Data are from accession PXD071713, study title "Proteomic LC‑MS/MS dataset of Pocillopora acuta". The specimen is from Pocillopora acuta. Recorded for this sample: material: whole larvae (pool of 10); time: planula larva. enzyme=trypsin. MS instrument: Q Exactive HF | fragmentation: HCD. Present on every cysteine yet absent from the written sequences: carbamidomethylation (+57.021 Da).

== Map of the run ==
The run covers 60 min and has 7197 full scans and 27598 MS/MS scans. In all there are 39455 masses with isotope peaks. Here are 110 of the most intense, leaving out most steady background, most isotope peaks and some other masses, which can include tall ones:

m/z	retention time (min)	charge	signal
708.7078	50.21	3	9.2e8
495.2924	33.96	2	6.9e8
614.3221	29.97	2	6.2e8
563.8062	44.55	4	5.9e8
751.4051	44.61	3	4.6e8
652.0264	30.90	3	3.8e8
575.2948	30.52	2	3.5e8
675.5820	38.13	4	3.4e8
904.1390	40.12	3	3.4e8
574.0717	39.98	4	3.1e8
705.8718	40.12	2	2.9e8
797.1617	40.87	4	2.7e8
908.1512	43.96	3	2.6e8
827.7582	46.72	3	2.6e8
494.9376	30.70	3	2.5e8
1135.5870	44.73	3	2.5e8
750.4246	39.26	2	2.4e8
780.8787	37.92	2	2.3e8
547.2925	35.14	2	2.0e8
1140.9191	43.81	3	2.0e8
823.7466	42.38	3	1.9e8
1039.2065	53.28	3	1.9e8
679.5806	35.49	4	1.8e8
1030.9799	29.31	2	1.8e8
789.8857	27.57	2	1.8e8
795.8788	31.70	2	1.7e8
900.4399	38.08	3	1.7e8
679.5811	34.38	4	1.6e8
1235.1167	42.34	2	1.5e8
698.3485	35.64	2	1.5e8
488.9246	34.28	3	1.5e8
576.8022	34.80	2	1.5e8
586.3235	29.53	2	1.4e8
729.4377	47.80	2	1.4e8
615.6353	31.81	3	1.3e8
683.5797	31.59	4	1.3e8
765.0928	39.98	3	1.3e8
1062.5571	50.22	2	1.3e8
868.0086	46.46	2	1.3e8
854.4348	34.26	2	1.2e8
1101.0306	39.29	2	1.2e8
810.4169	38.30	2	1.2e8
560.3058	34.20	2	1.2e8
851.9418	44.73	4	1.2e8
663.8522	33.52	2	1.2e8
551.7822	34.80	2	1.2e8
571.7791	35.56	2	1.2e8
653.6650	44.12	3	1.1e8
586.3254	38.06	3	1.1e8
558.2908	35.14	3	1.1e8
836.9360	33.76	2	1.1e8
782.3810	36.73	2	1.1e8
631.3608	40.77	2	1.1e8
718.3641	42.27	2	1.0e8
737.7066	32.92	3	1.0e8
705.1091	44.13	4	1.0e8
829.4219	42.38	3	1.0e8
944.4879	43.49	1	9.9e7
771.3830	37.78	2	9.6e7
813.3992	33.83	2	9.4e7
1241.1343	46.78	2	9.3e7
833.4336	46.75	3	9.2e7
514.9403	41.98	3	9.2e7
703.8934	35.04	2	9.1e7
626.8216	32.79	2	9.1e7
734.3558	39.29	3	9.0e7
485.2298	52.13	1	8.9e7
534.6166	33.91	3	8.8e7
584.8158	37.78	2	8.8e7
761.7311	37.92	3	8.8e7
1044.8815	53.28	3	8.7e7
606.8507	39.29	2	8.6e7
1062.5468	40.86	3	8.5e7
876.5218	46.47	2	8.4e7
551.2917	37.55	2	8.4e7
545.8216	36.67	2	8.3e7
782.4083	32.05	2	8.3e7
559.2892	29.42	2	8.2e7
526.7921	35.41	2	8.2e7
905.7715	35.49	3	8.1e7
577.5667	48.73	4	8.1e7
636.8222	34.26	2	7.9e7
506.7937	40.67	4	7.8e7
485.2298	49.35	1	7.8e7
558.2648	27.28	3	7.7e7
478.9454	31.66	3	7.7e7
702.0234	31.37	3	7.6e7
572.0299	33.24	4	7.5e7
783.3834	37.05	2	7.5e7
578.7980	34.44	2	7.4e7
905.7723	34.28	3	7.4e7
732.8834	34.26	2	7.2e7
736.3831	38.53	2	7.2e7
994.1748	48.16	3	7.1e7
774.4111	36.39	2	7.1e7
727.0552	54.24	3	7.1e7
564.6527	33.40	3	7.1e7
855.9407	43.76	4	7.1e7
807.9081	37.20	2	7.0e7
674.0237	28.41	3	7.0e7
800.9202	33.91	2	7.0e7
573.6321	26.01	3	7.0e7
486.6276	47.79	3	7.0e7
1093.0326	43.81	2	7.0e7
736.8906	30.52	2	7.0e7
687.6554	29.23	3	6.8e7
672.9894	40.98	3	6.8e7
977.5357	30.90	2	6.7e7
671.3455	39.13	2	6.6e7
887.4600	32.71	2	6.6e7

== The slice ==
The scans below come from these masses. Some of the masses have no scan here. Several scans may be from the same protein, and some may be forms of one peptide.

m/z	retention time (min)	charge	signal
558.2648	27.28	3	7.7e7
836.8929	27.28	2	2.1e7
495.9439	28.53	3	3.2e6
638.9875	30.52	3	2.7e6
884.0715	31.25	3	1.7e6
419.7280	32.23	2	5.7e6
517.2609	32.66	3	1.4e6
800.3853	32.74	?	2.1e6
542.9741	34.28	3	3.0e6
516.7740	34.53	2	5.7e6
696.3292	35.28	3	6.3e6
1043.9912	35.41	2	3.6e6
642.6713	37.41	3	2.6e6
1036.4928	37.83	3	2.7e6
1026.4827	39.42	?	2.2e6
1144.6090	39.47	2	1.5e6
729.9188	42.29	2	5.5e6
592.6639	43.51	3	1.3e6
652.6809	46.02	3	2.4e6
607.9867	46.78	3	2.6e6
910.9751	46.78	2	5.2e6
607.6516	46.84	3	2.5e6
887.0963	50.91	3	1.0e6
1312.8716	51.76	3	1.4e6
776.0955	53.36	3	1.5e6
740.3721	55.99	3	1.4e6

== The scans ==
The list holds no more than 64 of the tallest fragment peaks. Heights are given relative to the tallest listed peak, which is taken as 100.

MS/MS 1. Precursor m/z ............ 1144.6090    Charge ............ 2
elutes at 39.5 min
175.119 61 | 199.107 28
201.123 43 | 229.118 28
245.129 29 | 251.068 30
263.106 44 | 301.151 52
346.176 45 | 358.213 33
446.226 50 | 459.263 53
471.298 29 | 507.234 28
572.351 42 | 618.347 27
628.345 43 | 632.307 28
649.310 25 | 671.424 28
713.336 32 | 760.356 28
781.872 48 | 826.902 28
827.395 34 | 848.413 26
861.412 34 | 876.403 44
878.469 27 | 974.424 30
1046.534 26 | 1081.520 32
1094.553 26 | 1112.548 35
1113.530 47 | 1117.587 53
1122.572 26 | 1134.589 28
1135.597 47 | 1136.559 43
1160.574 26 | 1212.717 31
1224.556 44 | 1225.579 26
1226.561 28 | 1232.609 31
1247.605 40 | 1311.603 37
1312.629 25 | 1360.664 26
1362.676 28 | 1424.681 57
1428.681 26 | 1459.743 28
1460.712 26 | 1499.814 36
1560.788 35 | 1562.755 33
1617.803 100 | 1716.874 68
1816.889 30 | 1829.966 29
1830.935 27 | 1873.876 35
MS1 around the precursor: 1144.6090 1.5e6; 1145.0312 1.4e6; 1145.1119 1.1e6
Assigned peaks: 199.107 [b2], 346.176 [b3], 358.213 [int. PFL], 459.263 [b4], 471.298 [int. PFLL], 572.351 [b5], 618.347 [y6], 671.424 [b6], 848.413 [y8], 1117.587 [y10], 1135.597 [precursor-H2O(2+)], 1232.609 [y11], 1459.743 [y13], 1560.788 [y14], 1617.803 [y15], 1716.874 [y16], 1829.966 [y17]
Best hit: TPFLLVGTQVDLRDDAGTIEK
Est. probability: 0.99
Protein: Uncharacterized protein (pdam_00020553, A0A3M6UBV6, Pocillopora damicornis)

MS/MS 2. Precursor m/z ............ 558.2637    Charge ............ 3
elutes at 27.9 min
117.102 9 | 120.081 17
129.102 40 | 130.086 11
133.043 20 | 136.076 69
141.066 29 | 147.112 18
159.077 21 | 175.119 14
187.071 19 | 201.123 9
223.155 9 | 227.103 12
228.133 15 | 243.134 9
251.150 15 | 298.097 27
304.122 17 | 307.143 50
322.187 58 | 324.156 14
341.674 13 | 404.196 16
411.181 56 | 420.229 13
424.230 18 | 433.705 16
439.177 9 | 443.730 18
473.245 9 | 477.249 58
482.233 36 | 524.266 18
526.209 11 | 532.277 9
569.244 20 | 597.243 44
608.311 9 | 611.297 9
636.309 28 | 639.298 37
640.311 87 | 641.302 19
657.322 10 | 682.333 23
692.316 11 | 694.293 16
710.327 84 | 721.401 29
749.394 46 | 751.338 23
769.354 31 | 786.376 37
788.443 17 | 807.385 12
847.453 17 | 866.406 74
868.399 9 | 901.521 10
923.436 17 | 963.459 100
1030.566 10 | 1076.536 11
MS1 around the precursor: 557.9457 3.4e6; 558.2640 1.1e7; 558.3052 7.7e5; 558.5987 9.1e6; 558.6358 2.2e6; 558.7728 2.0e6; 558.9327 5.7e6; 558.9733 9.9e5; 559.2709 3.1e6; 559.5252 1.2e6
Assigned peaks: 120.081 [immonium F], 133.043 [immonium C(cam)], 136.076 [immonium Y], 175.119 [y1], 322.187 [y2], 404.196 [b7(2+)], 433.705 [y7(2+)], 482.233 [b9(2+)], 597.243 [y4], 692.316 [y5-H2O], 710.327 [y5], 807.385 [b7], 866.406 [y7], 963.459 [b9], 1076.536 [b10]
Best hit: SGQQSYRGVIDCFR
Est. probability: 0.80
Protein: EF-hand domain-containing protein (PMEA_00012634, A0AAU9WVG2, Pocillopora meandrina), if the peptide is right

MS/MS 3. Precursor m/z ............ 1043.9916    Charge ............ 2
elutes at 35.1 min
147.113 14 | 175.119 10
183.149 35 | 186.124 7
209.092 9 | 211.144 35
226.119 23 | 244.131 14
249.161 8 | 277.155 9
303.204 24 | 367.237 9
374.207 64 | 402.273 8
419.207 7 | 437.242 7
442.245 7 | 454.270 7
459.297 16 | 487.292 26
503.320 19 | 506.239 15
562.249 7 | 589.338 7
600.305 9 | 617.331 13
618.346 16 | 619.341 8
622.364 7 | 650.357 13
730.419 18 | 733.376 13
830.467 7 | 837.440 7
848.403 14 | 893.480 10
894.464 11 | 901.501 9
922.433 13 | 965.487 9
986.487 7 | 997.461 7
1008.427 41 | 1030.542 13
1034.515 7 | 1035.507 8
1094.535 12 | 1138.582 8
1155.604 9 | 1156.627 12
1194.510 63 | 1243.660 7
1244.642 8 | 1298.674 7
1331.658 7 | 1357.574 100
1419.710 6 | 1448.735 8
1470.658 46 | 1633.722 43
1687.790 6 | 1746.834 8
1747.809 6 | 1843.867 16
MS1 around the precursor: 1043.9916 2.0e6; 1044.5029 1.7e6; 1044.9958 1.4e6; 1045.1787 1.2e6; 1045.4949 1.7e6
Assigned peaks: 147.113 [y1], 183.149 [int. PI-CO], 211.144 [int. PI], 226.119 [b2-H2O], 244.131 [b2], 249.161 [int. IY-CO], 277.155 [int. IY], 303.204 [y3], 374.207 [int. PIY], 402.273 [y4], 437.242 [b4-NH3], 454.270 [b4], 487.292 [int. PIYI], 503.320 [y5], 589.338 [a5], 600.305 [b5-NH3], 617.331 [b5], 618.346 [y6], 650.357 [int. PIYIY], 730.419 [b6], 733.376 [y7], 848.403 [y8], 893.480 [b7], 922.433 [y15(2+)], 986.487 [y16(2+)], 1008.427 [y9], 1194.510 [y10], 1357.574 [y11], 1470.658 [y12], 1633.722 [y13], 1843.867 [y15]
Best hit: DKPIYIYWCDDDTVGVK
Est. probability: 0.99
Protein: Adenylyltransferase and sulfurtransferase MOCS3 homolog (pdam_00020438, A0A3M6UN16, Pocillopora damicornis)

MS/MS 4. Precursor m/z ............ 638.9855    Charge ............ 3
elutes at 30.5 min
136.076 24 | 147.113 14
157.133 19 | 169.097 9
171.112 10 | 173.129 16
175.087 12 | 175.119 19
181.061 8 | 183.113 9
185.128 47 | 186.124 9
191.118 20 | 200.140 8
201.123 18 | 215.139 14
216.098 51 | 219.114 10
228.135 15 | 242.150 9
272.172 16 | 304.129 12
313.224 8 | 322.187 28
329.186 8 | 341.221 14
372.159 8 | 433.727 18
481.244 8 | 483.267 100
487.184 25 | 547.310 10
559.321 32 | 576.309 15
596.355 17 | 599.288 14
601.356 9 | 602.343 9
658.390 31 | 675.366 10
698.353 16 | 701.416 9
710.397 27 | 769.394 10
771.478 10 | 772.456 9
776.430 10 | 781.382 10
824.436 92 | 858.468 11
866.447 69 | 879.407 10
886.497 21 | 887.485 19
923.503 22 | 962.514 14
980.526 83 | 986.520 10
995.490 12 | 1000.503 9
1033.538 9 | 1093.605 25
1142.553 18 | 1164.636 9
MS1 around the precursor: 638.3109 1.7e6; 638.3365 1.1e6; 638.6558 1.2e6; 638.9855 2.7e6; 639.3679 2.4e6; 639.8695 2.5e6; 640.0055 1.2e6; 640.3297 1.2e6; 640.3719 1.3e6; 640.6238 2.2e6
Assigned peaks: 175.119 [y1], 216.098 [b2], 433.727 [y8(2+)], 599.288 [y5], 698.353 [y6], 769.394 [y7], 866.447 [y8], 995.490 [y9], 1142.553 [y10]
Best hit: SQINTDIFEPAVDTHAR picked at isotope +1
Est. probability: 0.98
Protein: Probable glycerol kinase (PMEA_00008545, A0AAU9WNN9, Pocillopora meandrina)

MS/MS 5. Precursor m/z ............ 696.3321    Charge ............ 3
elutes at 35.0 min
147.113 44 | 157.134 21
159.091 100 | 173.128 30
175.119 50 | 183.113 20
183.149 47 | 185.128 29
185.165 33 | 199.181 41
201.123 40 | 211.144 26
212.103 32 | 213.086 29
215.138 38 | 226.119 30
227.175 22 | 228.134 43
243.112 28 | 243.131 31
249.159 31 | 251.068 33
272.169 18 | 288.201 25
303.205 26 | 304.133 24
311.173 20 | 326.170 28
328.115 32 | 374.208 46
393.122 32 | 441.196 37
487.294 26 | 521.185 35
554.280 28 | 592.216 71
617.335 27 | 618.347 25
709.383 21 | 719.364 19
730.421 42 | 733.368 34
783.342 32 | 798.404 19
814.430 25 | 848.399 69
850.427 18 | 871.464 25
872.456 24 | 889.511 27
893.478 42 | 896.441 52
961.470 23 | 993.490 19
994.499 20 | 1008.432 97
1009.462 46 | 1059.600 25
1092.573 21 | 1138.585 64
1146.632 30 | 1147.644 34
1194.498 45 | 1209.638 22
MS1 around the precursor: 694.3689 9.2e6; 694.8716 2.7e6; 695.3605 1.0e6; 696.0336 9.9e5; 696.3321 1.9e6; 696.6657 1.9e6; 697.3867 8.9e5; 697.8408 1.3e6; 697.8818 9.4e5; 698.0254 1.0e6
The same neutral mass as scan 3, at another charge and at about the same time. Shared peaks include scan 3's b7, y1, y3, y6, y7, y8, y9 and y10.
Assigned peaks: 147.113 [y1], 159.091 [immonium W], 226.119 [b2-H2O], 303.205 [y3], 374.208 [int. PIY], 487.294 [int. PIYI], 617.335 [b5], 618.347 [y6], 730.421 [b6], 733.368 [y7], 848.399 [y8], 893.478 [b7], 1008.432 [y9], 1194.498 [y10]
Best hit: DKPIYIYWCDDDTVGVK
Est. probability: 0.99
Protein: Adenylyltransferase and sulfurtransferase MOCS3 homolog (pdam_00020438, A0A3M6UN16, Pocillopora damicornis)

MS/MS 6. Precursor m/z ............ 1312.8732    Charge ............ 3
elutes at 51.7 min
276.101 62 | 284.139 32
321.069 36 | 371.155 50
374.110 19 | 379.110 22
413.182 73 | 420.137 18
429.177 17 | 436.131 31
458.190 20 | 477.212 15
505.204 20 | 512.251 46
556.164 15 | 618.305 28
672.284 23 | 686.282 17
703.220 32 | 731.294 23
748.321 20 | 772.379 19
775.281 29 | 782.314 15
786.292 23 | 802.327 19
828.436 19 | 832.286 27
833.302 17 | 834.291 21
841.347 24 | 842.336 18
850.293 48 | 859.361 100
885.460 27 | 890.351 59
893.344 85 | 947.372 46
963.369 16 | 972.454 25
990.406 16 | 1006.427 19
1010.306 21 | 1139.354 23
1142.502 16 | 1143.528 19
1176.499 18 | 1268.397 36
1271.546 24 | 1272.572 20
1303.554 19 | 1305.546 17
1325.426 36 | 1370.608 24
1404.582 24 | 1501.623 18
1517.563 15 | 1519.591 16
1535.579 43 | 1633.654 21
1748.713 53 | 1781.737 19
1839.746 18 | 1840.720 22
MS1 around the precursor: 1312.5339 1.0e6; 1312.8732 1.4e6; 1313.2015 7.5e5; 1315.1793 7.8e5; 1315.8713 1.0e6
Assigned peaks: -
Best hit: unknown

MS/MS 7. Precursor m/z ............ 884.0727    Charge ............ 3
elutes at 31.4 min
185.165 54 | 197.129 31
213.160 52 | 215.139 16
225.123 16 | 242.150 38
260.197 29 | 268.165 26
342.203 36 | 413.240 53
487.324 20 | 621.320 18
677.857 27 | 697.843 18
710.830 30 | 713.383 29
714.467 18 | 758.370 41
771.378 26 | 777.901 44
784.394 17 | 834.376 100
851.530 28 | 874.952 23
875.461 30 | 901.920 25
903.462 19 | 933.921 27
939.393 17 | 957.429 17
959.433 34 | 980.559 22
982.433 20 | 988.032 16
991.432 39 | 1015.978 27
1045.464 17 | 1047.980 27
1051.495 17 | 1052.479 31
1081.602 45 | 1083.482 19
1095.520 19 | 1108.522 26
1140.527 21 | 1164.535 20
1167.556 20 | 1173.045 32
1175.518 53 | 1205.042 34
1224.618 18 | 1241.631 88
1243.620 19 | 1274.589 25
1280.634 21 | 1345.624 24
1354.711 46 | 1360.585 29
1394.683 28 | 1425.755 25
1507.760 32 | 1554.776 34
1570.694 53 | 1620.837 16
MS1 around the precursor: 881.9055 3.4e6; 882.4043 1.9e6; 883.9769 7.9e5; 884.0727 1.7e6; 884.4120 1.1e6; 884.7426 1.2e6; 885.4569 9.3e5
Assigned peaks: 225.123 [b2-NH3], 242.150 [b2], 710.830 [y11(2+)], 784.394 [b7], 901.920 [y15-CH4SO(2+)], 903.462 [y7], 933.921 [y15(2+)], 959.433 [y16-CH4SO(2+)], 982.433 [y16-H2O(2+)], 991.432 [y16(2+)], 1015.978 [y17-CH4SO(2+)], 1047.980 [y17(2+)], 1051.495 [y18-CH4SO(2+)], 1083.482 [y18(2+)], 1108.522 [y19-CH4SO(2+)], 1140.527 [y19(2+)], 1173.045 [y20-CH4SO(2+)], 1205.042 [y20(2+)]
Best hit: LQENAIDAM(+15.99)LDLCEDEDNTIRR
Est. probability: 0.90
Protein: Apoptosis inhibitor 5 (pdam_00005114, A0A3M6TNA9, Pocillopora damicornis)

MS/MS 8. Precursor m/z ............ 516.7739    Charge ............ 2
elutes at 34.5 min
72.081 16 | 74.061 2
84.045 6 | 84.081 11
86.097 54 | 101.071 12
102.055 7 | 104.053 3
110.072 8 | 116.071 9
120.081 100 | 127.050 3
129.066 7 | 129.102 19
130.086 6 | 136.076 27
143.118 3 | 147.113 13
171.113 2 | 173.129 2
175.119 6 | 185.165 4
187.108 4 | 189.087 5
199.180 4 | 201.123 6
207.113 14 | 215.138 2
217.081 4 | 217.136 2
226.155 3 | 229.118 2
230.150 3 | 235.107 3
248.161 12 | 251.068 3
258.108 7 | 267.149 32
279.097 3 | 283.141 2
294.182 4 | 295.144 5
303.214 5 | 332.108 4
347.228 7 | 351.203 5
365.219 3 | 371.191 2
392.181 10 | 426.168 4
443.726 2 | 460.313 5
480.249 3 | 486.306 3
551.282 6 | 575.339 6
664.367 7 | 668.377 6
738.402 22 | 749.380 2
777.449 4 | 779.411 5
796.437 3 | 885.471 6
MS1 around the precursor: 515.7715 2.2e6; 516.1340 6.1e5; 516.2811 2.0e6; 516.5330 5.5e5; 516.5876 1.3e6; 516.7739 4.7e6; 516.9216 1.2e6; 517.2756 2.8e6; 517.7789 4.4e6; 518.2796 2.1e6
Assigned peaks: 72.081 [immonium V], 74.061 [immonium T], 84.081 [immonium K-NH3], 86.097 [immonium L/I], 120.081 [immonium F], 129.102 [y1-H2O], 130.086 [y1-NH3], 136.076 [immonium Y], 147.113 [y1], 173.129 [int. VT-CO], 201.123 [int. VT], 229.118 [int. DI], 230.150 [y2-H2O], 248.161 [y2], 267.149 [a2], 279.097 [int. YD], 295.144 [b2], 347.228 [y3], 392.181 [int. YDI], 426.168 [int. FYD], 460.313 [y4], 575.339 [y5], 738.402 [y6], 885.471 [y7]
Best hit: FFYDIVTK
Est. probability: 0.99
Protein: EF-hand domain-containing protein (pdam_00020054, A0A3M6T6W9, Pocillopora damicornis)

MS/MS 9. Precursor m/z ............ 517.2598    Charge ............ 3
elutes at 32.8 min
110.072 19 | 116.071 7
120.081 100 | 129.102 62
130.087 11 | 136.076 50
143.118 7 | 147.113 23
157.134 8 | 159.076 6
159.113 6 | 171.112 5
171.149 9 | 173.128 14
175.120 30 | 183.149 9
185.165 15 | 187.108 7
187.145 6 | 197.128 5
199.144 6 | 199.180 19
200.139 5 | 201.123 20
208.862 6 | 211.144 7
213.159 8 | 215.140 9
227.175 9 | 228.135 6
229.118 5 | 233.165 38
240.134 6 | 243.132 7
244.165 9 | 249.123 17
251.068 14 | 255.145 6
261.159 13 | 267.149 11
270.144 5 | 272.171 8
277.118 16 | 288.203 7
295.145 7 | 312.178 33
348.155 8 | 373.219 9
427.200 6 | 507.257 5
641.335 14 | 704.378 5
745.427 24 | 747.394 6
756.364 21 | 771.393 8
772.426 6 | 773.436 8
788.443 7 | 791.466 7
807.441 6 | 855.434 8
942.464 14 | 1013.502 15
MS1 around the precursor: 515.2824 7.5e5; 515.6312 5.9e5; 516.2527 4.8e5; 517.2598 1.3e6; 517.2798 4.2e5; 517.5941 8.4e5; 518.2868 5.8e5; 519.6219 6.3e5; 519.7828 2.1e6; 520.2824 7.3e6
Assigned peaks: 110.072 [immonium H], 120.081 [immonium F], 175.120 [y1], 233.165 [a2], 261.159 [b2], 312.178 [y2], 348.155 [int. FEA], 427.200 [y3], 507.257 [y9(2+)], 641.335 [y5], 756.364 [y6], 855.434 [y7], 942.464 [y8], 1013.502 [y9]
Best hit: IFFEASVDTIDHR
Est. probability: 0.99
Protein: ZP domain-containing protein (pdam_00021200, A0A3M6TPZ9, Pocillopora damicornis)

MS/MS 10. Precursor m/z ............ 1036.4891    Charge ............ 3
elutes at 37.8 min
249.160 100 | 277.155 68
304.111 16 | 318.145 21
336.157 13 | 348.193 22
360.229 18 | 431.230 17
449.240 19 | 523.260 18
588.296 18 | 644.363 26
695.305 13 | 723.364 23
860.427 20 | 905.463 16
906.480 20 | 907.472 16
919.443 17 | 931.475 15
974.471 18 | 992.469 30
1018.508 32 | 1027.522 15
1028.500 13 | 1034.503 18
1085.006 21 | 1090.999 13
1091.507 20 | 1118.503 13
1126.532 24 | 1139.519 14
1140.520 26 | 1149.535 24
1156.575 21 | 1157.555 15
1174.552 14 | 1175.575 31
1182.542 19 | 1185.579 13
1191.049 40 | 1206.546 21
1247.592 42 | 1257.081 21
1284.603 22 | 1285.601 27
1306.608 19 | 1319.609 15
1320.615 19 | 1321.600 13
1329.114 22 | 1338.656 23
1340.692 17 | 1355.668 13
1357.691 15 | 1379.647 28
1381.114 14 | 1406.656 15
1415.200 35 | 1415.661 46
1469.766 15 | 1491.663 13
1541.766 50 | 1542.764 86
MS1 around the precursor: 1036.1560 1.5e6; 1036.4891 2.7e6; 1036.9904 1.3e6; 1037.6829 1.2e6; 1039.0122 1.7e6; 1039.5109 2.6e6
Assigned peaks: -
Best hit: no reliable match

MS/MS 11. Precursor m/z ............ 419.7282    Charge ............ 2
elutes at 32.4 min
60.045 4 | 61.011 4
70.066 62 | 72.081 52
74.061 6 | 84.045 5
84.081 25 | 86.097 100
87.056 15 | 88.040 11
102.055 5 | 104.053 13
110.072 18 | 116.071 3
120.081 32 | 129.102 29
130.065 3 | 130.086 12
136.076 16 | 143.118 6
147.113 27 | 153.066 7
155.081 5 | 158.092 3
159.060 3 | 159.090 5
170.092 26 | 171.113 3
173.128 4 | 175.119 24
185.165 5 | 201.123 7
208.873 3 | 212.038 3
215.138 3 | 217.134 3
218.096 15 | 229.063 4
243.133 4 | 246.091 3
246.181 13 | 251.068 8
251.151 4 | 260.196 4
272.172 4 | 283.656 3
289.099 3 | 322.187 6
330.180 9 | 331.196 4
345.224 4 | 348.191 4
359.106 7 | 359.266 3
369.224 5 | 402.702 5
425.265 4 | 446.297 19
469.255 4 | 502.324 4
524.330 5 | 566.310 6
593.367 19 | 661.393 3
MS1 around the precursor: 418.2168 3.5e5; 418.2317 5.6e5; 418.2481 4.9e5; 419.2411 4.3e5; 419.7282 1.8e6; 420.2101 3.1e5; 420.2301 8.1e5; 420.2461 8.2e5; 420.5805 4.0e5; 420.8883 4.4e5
Assigned peaks: 60.045 [immonium S], 72.081 [immonium V], 84.081 [immonium K-NH3], 86.097 [immonium L/I], 87.056 [a1], 104.053 [immonium M], 120.081 [immonium F], 129.102 [y1-H2O], 130.086 [y1-NH3], 147.113 [y1], 173.128 [int. SL-CO], 201.123 [int. SL], 215.138 [y4-NH3(2+)], 218.096 [a2], 229.063 [b2-NH3], 246.091 [b2], 246.181 [y2], 330.180 [int. FSL-H2O], 348.191 [int. FSL], 359.266 [y3], 446.297 [y4], 593.367 [y5]
Best hit: NMFSLVK
Est. probability: 0.99
Protein: Adenylyltransferase and sulfurtransferase MOCS3 homolog (pdam_00020438, A0A3M6UN16, Pocillopora damicornis)

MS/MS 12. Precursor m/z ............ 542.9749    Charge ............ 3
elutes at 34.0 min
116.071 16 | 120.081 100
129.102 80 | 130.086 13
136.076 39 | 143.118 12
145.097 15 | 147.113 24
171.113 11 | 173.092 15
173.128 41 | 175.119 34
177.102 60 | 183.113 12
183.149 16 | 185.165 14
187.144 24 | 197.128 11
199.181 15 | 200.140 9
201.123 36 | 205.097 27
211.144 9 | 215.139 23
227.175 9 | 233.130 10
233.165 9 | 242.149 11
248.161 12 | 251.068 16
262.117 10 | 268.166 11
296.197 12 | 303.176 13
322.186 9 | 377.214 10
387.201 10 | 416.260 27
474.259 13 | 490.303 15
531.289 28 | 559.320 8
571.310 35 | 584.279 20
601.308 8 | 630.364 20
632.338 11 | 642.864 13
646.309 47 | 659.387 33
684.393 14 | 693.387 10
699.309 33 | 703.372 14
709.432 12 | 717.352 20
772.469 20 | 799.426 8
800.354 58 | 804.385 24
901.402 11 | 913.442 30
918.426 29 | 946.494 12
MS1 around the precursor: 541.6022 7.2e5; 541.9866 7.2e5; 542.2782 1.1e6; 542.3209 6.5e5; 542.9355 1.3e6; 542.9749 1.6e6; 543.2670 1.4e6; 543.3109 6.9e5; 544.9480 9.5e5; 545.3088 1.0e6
Assigned peaks: 116.071 [y2-NH3(2+)], 120.081 [immonium F], 129.102 [y1-H2O], 130.086 [y1-NH3], 147.113 [y1], 242.149 [b3], 248.161 [y2], 474.259 [y4], 571.310 [y5], 642.864 [y11(2+)], 684.393 [y6], 693.387 [y12(2+)], 799.426 [y7], 946.494 [y8]
Best hit: AGITPIKFDLPPETK
Est. probability: 0.99
Protein: Apoptosis inhibitor 5 (pdam_00005114, A0A3M6TNA9, Pocillopora damicornis)
Likely also present: GFGFVTVNSADDIQR (3+, m/z 542.60): 175.119 [y1], 205.097 [b2], 262.117 [b3], 303.176 [y2], 416.260 [y3], 531.289 [y4], 717.352 [y6], 804.385 [y7], 918.426 [y8]

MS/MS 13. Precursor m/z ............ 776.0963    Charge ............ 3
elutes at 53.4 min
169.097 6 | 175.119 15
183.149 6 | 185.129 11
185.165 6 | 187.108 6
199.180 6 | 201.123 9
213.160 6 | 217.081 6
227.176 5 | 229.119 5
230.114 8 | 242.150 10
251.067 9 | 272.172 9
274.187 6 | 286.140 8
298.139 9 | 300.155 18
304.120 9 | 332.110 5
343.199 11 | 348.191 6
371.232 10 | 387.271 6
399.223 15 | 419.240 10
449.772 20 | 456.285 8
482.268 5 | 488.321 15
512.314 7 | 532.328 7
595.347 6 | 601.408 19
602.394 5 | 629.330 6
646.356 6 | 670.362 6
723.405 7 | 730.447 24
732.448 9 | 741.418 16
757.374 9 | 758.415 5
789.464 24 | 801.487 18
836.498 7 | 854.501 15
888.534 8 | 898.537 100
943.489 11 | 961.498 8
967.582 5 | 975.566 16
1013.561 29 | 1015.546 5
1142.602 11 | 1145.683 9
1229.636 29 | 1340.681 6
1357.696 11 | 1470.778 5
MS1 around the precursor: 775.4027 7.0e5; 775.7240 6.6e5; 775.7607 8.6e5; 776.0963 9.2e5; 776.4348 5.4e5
Assigned peaks: 169.097 [int. PA], 175.119 [y1], 185.129 [b2], 185.165 [int. VL-CO], 199.180 [int. LL-CO], 213.160 [int. VL], 217.081 [int. SE], 227.176 [int. LL], 230.114 [int. TQ], 242.150 [int. QL], 274.187 [y2], 286.140 [int. ADV], 298.139 [int. PAE], 300.155 [b3], 332.110 [int. SED], 343.199 [int. LTQ], 371.232 [a4], 387.271 [y3], 399.223 [b4], 449.772 [y8(2+)], 456.285 [int. LTQL], 488.321 [y4], 512.314 [b5], 595.347 [b6-H2O], 601.408 [y5], 723.405 [b7-H2O], 730.447 [y6], 741.418 [b7], 801.487 [y7], 836.498 [b8-H2O], 854.501 [b8], 898.537 [y8], 967.582 [b9], 1013.561 [y9], 1142.602 [y10], 1229.636 [y11], 1340.681 [y12-NH3], 1357.696 [y12], 1470.778 [y13]
Best hit: IADVLTQLLQSEDPAEITIVR picked at isotope +2
Est. probability: 0.50
Competing matches: IADVLTQLLQSEDPAELTIVR picked at isotope +2, 0.50
The I/L forms fit the peaks equally well.
Protein: Apoptosis inhibitor 5 (pdam_00005114, A0A3M6TNA9, Pocillopora damicornis)

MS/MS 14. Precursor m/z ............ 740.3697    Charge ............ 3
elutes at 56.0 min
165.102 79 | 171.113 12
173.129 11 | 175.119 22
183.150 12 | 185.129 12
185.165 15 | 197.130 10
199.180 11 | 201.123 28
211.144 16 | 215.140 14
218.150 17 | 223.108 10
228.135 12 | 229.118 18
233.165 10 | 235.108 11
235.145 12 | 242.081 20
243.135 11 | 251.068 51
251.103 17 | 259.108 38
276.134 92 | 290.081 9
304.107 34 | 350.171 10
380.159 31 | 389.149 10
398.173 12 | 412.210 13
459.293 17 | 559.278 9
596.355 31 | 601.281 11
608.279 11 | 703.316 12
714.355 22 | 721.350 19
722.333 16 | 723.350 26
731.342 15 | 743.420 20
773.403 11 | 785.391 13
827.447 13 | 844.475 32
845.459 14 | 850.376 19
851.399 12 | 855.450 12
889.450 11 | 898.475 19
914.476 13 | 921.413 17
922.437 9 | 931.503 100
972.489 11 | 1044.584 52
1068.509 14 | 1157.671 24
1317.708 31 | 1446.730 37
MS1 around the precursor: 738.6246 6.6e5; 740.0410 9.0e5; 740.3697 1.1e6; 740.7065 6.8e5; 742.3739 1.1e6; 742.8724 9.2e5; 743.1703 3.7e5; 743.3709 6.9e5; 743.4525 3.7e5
Assigned peaks: 185.129 [int. LA], 201.123 [y2-NH3], 218.150 [y2], 223.108 [int. SY-CO], 229.118 [int. VE], 235.108 [int. FS], 251.103 [int. SY], 259.108 [b2-NH3], 276.134 [b2], 290.081 [int. EC], 350.171 [int. SYV], 380.159 [int. FSY-H2O], 389.149 [int. VEC], 398.173 [int. FSY], 459.293 [y4], 596.355 [y5], 743.420 [y6], 773.403 [y13(2+)], 827.447 [y7-NH3], 844.475 [y7], 889.450 [y15-H2O(2+)], 914.476 [y8-NH3], 931.503 [y8], 1044.584 [y9], 1157.671 [y10], 1317.708 [y11], 1446.730 [y12]
Best hit: FQFSYVECLISTFHQLAK picked at isotope +1
Est. probability: 0.99
Protein: Apoptosis inhibitor 5 (pdam_00005114, A0A3M6TNA9, Pocillopora damicornis)

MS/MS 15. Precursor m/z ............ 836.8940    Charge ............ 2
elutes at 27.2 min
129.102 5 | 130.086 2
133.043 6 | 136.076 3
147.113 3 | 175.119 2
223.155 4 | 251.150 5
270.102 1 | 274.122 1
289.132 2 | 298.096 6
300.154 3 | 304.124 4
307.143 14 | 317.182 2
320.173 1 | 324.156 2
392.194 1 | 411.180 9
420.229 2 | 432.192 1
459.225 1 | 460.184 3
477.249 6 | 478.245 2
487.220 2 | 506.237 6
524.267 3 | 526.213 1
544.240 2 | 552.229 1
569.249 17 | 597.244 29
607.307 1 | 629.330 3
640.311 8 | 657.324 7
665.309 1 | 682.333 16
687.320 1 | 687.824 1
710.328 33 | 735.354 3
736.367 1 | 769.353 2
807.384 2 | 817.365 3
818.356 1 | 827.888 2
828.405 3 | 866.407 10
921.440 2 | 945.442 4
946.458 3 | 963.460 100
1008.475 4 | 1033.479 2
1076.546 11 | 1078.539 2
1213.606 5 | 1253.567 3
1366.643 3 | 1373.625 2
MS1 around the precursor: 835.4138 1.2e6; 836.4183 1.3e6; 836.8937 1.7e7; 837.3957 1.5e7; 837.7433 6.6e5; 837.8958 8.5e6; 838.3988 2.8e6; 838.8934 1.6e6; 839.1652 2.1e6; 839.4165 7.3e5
Assigned peaks: 133.043 [immonium C(cam)], 136.076 [immonium Y], 175.119 [y1], 320.173 [int. YR], 597.244 [y4], 710.328 [y5], 807.384 [b7], 827.888 [precursor-H2O(2+)], 866.407 [y7], 945.442 [b9-H2O], 963.460 [b9], 1076.546 [b10]
Best hit: SGQQSYRGVIDCFR
Est. probability: 0.50
Protein: EF-hand domain-containing protein (PMEA_00012634, A0AAU9WVG2, Pocillopora meandrina), if the peptide is right

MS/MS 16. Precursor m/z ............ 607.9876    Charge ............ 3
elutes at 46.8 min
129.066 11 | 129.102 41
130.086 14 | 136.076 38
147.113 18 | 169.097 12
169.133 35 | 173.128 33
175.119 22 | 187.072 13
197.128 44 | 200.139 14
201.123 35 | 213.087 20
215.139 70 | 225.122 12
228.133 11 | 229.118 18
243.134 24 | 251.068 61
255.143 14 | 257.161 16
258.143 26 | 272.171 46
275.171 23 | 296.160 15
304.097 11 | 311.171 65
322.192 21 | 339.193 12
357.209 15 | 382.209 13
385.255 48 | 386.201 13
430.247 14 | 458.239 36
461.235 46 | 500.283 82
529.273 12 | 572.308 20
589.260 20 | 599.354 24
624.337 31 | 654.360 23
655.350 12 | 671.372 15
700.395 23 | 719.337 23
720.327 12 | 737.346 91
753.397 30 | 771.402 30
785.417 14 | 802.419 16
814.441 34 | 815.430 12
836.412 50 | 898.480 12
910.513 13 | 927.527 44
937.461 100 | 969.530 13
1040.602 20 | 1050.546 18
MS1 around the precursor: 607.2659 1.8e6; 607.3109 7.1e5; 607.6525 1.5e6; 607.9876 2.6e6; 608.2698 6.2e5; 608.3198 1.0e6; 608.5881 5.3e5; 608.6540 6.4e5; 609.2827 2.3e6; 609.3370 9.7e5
Assigned peaks: 129.102 [y1-H2O], 130.086 [y1-NH3], 147.113 [y1], 215.139 [a2], 225.122 [b2-H2O], 243.134 [b2], 257.161 [y2-H2O], 258.143 [y2-NH3], 275.171 [y2], 296.160 [b3-H2O], 311.171 [int. PVN], 382.209 [int. APVN], 386.201 [y3-H2O], 458.239 [int. PVNF], 461.235 [y4], 624.337 [b6], 719.337 [y6-H2O], 737.346 [y6], 753.397 [b7-H2O], 771.402 [b7], 836.412 [y7], 937.461 [y8], 1050.546 [y9]
Best hit: EIAPVNFLTVEFGEQK picked at isotope +1
Est. probability: 0.99
Protein: EF-hand domain-containing protein (pdam_00020054, A0A3M6T6W9, Pocillopora damicornis)

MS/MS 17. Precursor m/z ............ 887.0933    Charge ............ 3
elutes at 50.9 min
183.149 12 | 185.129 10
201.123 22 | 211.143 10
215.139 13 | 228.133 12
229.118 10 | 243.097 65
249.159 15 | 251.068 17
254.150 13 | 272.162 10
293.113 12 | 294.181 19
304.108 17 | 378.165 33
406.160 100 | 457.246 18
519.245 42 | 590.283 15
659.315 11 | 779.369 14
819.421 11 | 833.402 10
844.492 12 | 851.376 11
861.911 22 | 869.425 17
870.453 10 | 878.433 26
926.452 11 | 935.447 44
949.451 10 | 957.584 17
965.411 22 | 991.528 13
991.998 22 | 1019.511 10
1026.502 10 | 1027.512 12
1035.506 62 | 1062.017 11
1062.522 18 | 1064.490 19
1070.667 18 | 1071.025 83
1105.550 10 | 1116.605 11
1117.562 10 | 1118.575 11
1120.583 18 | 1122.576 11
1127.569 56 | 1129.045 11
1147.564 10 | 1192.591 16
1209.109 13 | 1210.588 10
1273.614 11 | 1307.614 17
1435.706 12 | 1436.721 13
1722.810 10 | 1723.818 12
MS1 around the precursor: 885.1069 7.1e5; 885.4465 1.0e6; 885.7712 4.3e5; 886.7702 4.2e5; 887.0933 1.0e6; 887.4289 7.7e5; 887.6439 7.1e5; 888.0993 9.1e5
Assigned peaks: 185.129 [int. LA], 201.123 [int. SI], 243.097 [b2], 254.150 [int. LAS-H2O], 272.162 [int. LAS], 293.113 [int. EY], 294.181 [y2], 378.165 [a3], 406.160 [b3], 457.246 [y3], 519.245 [b4], 590.283 [b5], 833.402 [y13(2+)], 851.376 [y6], 861.911 [y14(2+)], 926.452 [y15-H2O(2+)], 935.447 [y15(2+)], 965.411 [y7], 991.998 [y16(2+)], 1026.502 [y17-H2O(2+)], 1035.506 [y17(2+)], 1062.017 [y18-H2O(2+)], 1062.522 [y18-NH3(2+)], 1064.490 [y8], 1071.025 [y18(2+)], 1118.575 [y19-H2O(2+)], 1127.569 [y19(2+)], 1192.591 [y9], 1209.109 [y20(2+)], 1273.614 [y21(2+)], 1307.614 [y10], 1435.706 [y11], 1436.721 [y11+i], 1722.810 [y14], 1723.818 [y14+i]
Best hit: (+42.01)-AEYLASIFGTEKDKVNCSFYFK
Est. probability: 0.99
Protein: Uncharacterized protein (PMEA_00023148, A0AAU9XIF9, Pocillopora meandrina)

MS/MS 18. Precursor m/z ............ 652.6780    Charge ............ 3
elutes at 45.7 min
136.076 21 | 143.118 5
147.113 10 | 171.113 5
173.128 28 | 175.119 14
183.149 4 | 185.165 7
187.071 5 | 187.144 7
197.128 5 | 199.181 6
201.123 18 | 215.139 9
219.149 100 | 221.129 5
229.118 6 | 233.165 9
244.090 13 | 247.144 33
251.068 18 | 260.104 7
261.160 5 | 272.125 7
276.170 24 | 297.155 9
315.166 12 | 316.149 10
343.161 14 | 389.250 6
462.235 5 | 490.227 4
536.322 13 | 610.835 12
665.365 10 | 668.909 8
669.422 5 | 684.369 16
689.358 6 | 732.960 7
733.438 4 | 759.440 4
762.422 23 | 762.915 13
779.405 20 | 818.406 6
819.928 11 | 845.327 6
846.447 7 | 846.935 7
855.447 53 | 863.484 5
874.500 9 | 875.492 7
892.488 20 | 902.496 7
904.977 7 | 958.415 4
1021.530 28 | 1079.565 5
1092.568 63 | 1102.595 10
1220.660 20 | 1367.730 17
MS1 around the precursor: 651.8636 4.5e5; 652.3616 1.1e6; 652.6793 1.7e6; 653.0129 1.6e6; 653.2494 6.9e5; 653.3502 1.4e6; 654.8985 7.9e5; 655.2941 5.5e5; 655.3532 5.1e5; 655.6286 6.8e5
Assigned peaks: 143.118 [int. VA-CO], 171.113 [int. VA], 175.119 [y1], 187.071 [int. AD], 187.144 [int. LT-CO], 197.128 [int. LT-H2O], 215.139 [int. LT], 219.149 [a2], 233.165 [int. FL-CO], 244.090 [int. NE], 247.144 [b2], 261.160 [int. FL], 272.125 [int. DGV], 276.170 [y2], 343.161 [int. VADG], 389.250 [y3], 462.235 [a5], 490.227 [b5], 536.322 [y4], 610.835 [y10(2+)], 665.365 [y5], 684.369 [y11(2+)], 779.405 [y6], 819.928 [y14(2+)], 846.447 [b8-H2O], 846.935 [y15-NH3(2+)], 855.447 [y15(2+)], 892.488 [y7], 904.977 [y16(2+)], 1021.530 [y8], 1092.568 [y9], 1220.660 [y10], 1367.730 [y11]
Best hit: FVADGVFKAELNEFLTR
Est. probability: 0.99
Protein: 40S ribosomal protein S3 (pdam_00012840, A0A3M6T859, Pocillopora damicornis)

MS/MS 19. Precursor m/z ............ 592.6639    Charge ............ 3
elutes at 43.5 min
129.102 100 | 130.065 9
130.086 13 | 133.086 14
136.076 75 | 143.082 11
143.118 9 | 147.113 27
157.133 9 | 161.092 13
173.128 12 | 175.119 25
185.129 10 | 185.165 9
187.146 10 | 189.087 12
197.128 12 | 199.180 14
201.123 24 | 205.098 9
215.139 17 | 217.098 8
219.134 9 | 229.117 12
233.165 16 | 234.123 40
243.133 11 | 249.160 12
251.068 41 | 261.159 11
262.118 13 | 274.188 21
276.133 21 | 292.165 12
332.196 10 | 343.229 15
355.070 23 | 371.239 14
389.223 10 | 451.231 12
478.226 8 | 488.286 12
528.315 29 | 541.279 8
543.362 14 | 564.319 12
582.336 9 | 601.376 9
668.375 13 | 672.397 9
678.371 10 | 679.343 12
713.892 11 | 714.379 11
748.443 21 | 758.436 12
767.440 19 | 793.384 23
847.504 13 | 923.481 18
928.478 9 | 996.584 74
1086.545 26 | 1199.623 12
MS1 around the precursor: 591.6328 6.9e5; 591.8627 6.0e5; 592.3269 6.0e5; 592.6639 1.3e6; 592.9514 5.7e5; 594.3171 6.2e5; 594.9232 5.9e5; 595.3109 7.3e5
Assigned peaks: 136.076 [immonium Y], 201.123 [y2-H2O], 219.134 [y2], 261.159 [b5-H2O(2+)], 371.239 [b3], 668.375 [b6], 713.892 [b13-H2O(2+)], 714.379 [b13-NH3(2+)], 767.440 [b7]
Best hit: RLTPAEVKDYLASIIS
Est. probability: 0.70
Protein: Proteasome subunit alpha type (pdam_00004899, A0A3M6TM92, Pocillopora damicornis), if the peptide is right

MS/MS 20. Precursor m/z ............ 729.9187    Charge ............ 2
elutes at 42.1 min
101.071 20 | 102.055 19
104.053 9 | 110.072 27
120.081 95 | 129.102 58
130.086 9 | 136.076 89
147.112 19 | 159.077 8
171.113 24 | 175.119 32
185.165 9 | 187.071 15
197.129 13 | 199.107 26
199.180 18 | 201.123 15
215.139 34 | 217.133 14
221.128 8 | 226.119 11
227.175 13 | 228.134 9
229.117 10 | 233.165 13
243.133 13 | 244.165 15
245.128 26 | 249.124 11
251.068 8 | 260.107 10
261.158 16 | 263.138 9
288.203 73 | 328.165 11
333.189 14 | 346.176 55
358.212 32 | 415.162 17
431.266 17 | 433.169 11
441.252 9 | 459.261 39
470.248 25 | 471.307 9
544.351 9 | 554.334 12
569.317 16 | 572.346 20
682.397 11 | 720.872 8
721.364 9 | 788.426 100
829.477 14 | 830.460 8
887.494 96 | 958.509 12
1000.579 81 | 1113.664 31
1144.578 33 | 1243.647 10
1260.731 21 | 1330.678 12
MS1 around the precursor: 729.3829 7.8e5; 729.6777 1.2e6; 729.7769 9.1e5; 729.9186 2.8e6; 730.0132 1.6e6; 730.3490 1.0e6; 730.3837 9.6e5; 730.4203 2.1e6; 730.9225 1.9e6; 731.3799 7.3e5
Against scan 1, the neutral mass is about 829.38 Da lighter. Shared peaks include scan 1's b2, b3, b4 and b5. Shifted by that mass: scan 1's y10 to 288.203 (y2 here), y15 to 788.426 (y7 here), y16 to 887.494 (y8 here), y17 to 1000.579 (y9 here).
Assigned peaks: 101.071 [immonium Q], 120.081 [immonium F], 159.077 [int. GT], 171.113 [a2], 175.119 [y1], 199.107 [b2], 199.180 [int. LL-CO], 201.123 [int. DL-CO], 217.133 [int. PF-CO], 227.175 [int. LL], 228.134 [int. QV], 229.117 [int. DL], 233.165 [int. FL-CO], 245.128 [int. PF], 261.158 [int. FL], 288.203 [y2], 328.165 [b3-H2O], 346.176 [b3], 358.212 [int. PFL], 431.266 [a4], 441.252 [b4-H2O], 459.261 [b4], 544.351 [a5], 554.334 [b5-H2O], 572.346 [b5], 788.426 [y7], 829.477 [b8], 887.494 [y8], 1000.579 [y9], 1113.664 [y10], 1260.731 [y11]
Best hit: TPFLLVGTQVDLR
Est. probability: 0.99
Protein: Uncharacterized protein (pdam_00020553, A0A3M6UBV6, Pocillopora damicornis)
Likely also present: EGYTFMQSVGEEFLVHGTR (3+, m/z 729.68): 187.071 [b2], 333.189 [y3], 470.248 [y4], 569.317 [y5], 682.397 [y6], 958.509 [y8], 1144.578 [y10], 1243.647 [y11], 1330.678 [y12]

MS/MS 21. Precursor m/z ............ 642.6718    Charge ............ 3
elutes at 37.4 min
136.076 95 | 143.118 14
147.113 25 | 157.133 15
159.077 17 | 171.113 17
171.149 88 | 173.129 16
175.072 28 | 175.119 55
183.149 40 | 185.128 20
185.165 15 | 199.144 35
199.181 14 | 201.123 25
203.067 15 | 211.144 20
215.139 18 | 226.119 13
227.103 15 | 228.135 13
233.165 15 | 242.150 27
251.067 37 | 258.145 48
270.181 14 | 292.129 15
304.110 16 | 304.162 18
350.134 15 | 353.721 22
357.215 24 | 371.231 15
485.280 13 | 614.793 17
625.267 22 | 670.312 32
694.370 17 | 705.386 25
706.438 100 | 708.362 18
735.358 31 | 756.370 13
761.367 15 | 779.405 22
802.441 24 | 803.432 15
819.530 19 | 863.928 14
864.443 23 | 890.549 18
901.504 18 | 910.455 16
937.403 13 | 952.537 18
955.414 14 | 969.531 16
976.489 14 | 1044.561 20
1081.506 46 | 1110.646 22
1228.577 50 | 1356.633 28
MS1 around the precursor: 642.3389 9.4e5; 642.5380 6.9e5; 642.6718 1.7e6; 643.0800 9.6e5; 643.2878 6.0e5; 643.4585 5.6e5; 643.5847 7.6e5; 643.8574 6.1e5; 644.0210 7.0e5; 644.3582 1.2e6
Assigned peaks: -
Best hit: no confident match

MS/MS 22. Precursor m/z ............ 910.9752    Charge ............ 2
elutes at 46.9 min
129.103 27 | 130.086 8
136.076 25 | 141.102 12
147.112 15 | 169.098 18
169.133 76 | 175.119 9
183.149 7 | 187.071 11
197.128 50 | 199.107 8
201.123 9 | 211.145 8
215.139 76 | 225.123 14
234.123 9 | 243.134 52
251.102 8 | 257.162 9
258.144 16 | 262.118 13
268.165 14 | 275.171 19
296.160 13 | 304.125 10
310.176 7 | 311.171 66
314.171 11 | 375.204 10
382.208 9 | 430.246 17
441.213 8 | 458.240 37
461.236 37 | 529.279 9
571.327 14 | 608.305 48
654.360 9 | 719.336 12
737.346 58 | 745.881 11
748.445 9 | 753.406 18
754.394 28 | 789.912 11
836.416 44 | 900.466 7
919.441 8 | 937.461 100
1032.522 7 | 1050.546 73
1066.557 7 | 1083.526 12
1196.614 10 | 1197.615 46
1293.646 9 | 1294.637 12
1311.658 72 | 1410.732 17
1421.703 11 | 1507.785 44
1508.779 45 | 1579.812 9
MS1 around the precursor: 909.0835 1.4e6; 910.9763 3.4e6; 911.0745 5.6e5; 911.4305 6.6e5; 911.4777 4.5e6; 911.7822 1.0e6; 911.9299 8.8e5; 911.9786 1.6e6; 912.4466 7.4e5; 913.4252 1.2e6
Assigned peaks: 129.103 [y1-H2O], 130.086 [y1-NH3], 141.102 [int. AP-CO], 147.112 [y1], 169.098 [int. AP], 169.133 [int. PV-CO], 187.071 [int. GE], 197.128 [int. PV], 201.123 [int. TV], 215.139 [a2], 225.123 [b2-H2O], 234.123 [int. NF-CO], 243.134 [b2], 257.162 [y2-H2O], 258.144 [y2-NH3], 262.118 [int. NF], 268.165 [int. APV], 275.171 [y2], 296.160 [b3-H2O], 311.171 [int. PVN], 314.171 [b3], 375.204 [int. NFL], 382.208 [int. APVN], 458.240 [int. PVNF], 461.236 [y4], 571.327 [int. PVNFL], 608.305 [y5], 719.336 [y6-H2O], 737.346 [y6], 745.881 [y13-NH3(2+)], 754.394 [y13(2+)], 789.912 [y14(2+)], 836.416 [y7], 937.461 [y8], 1050.546 [y9], 1196.614 [b11-NH3], 1197.615 [y10], 1293.646 [y11-H2O], 1294.637 [y11-NH3], 1311.658 [y11], 1410.732 [y12], 1507.785 [y13], 1508.779 [y13+i]
Best hit: EIAPVNFLTVEFGEQK
Est. probability: 0.99
Protein: EF-hand domain-containing protein (pdam_00020054, A0A3M6T6W9, Pocillopora damicornis)

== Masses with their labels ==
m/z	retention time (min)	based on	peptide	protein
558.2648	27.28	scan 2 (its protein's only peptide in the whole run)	SGQQSYRGVIDCFR (uncertain)	EF-hand domain-containing protein (A0AAU9WVG2), if the peptide is right (rests on one peptide)
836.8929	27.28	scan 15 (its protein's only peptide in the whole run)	SGQQSYRGVIDCFR (uncertain)	EF-hand domain-containing protein (A0AAU9WVG2), if the peptide is right (rests on one peptide)
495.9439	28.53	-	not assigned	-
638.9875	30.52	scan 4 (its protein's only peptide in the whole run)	SQINTDIFEPAVDTHAR picked at isotope +1	Probable glycerol kinase (A0AAU9WNN9) (rests on one peptide)
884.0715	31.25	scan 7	LQENAIDAM(+15.99)LDLCEDEDNTIRR	Apoptosis inhibitor 5 (A0A3M6TNA9)
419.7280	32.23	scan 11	NMFSLVK	Adenylyltransferase and sulfurtransferase MOCS3 homolog (A0A3M6UN16)
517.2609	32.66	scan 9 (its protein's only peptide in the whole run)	IFFEASVDTIDHR	ZP domain-containing protein (A0A3M6TPZ9) (rests on one peptide)
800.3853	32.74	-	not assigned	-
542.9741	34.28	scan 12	AGITPIKFDLPPETK	Apoptosis inhibitor 5 (A0A3M6TNA9)
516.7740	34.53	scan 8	FFYDIVTK	EF-hand domain-containing protein (A0A3M6T6W9)
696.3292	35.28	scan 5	DKPIYIYWCDDDTVGVK	Adenylyltransferase and sulfurtransferase MOCS3 homolog (A0A3M6UN16)
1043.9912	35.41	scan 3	DKPIYIYWCDDDTVGVK	Adenylyltransferase and sulfurtransferase MOCS3 homolog (A0A3M6UN16)
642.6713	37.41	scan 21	not assigned	-
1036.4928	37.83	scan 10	not assigned	-
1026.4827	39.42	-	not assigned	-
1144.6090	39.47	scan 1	TPFLLVGTQVDLRDDAGTIEK	Uncharacterized protein (A0A3M6UBV6)
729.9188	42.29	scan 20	TPFLLVGTQVDLR	Uncharacterized protein (A0A3M6UBV6)
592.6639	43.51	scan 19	RLTPAEVKDYLASIIS (uncertain)	Proteasome subunit alpha type (A0A3M6TM92), if the peptide is right
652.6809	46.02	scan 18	FVADGVFKAELNEFLTR	40S ribosomal protein S3 (A0A3M6T859)
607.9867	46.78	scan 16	EIAPVNFLTVEFGEQK picked at isotope +1	EF-hand domain-containing protein (A0A3M6T6W9)
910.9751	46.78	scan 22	EIAPVNFLTVEFGEQK	EF-hand domain-containing protein (A0A3M6T6W9)
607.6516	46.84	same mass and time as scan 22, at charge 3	EIAPVNFLTVEFGEQK	EF-hand domain-containing protein (A0A3M6T6W9)
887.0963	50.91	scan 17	(+42.01)-AEYLASIFGTEKDKVNCSFYFK	Uncharacterized protein (A0AAU9XIF9)
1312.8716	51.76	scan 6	not assigned	-
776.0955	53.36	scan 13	IADVLTQLLQSEDPAEITIVR picked at isotope +2 (I or L uncertain)	Apoptosis inhibitor 5 (A0A3M6TNA9)
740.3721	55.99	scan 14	FQFSYVECLISTFHQLAK picked at isotope +1	Apoptosis inhibitor 5 (A0A3M6TNA9)

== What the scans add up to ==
- Scans 1 and 20: 2 peptides of Uncharacterized protein (pdam_00020553, A0A3M6UBV6, Pocillopora damicornis). These scans cover residues 108-128 of its 191 residues.
- Scans 3, 5 and 11: 2 peptides of Adenylyltransferase and sulfurtransferase MOCS3 homolog (pdam_00020438, A0A3M6UN16, Pocillopora damicornis). These scans cover residues 505-511 and 582-598 of its 643 residues.
- Scans 7, 12, 13 and 14: 4 peptides of Apoptosis inhibitor 5 (pdam_00005114, A0A3M6TNA9, Pocillopora damicornis). These scans cover residues 59-80, 100-120, 339-356 and 473-487 of its 546 residues.
- Scans 8, 16 and 22: 2 peptides of EF-hand domain-containing protein (pdam_00020054, A0A3M6T6W9, Pocillopora damicornis). These scans cover residues 77-92 and 123-130 of its 260 residues.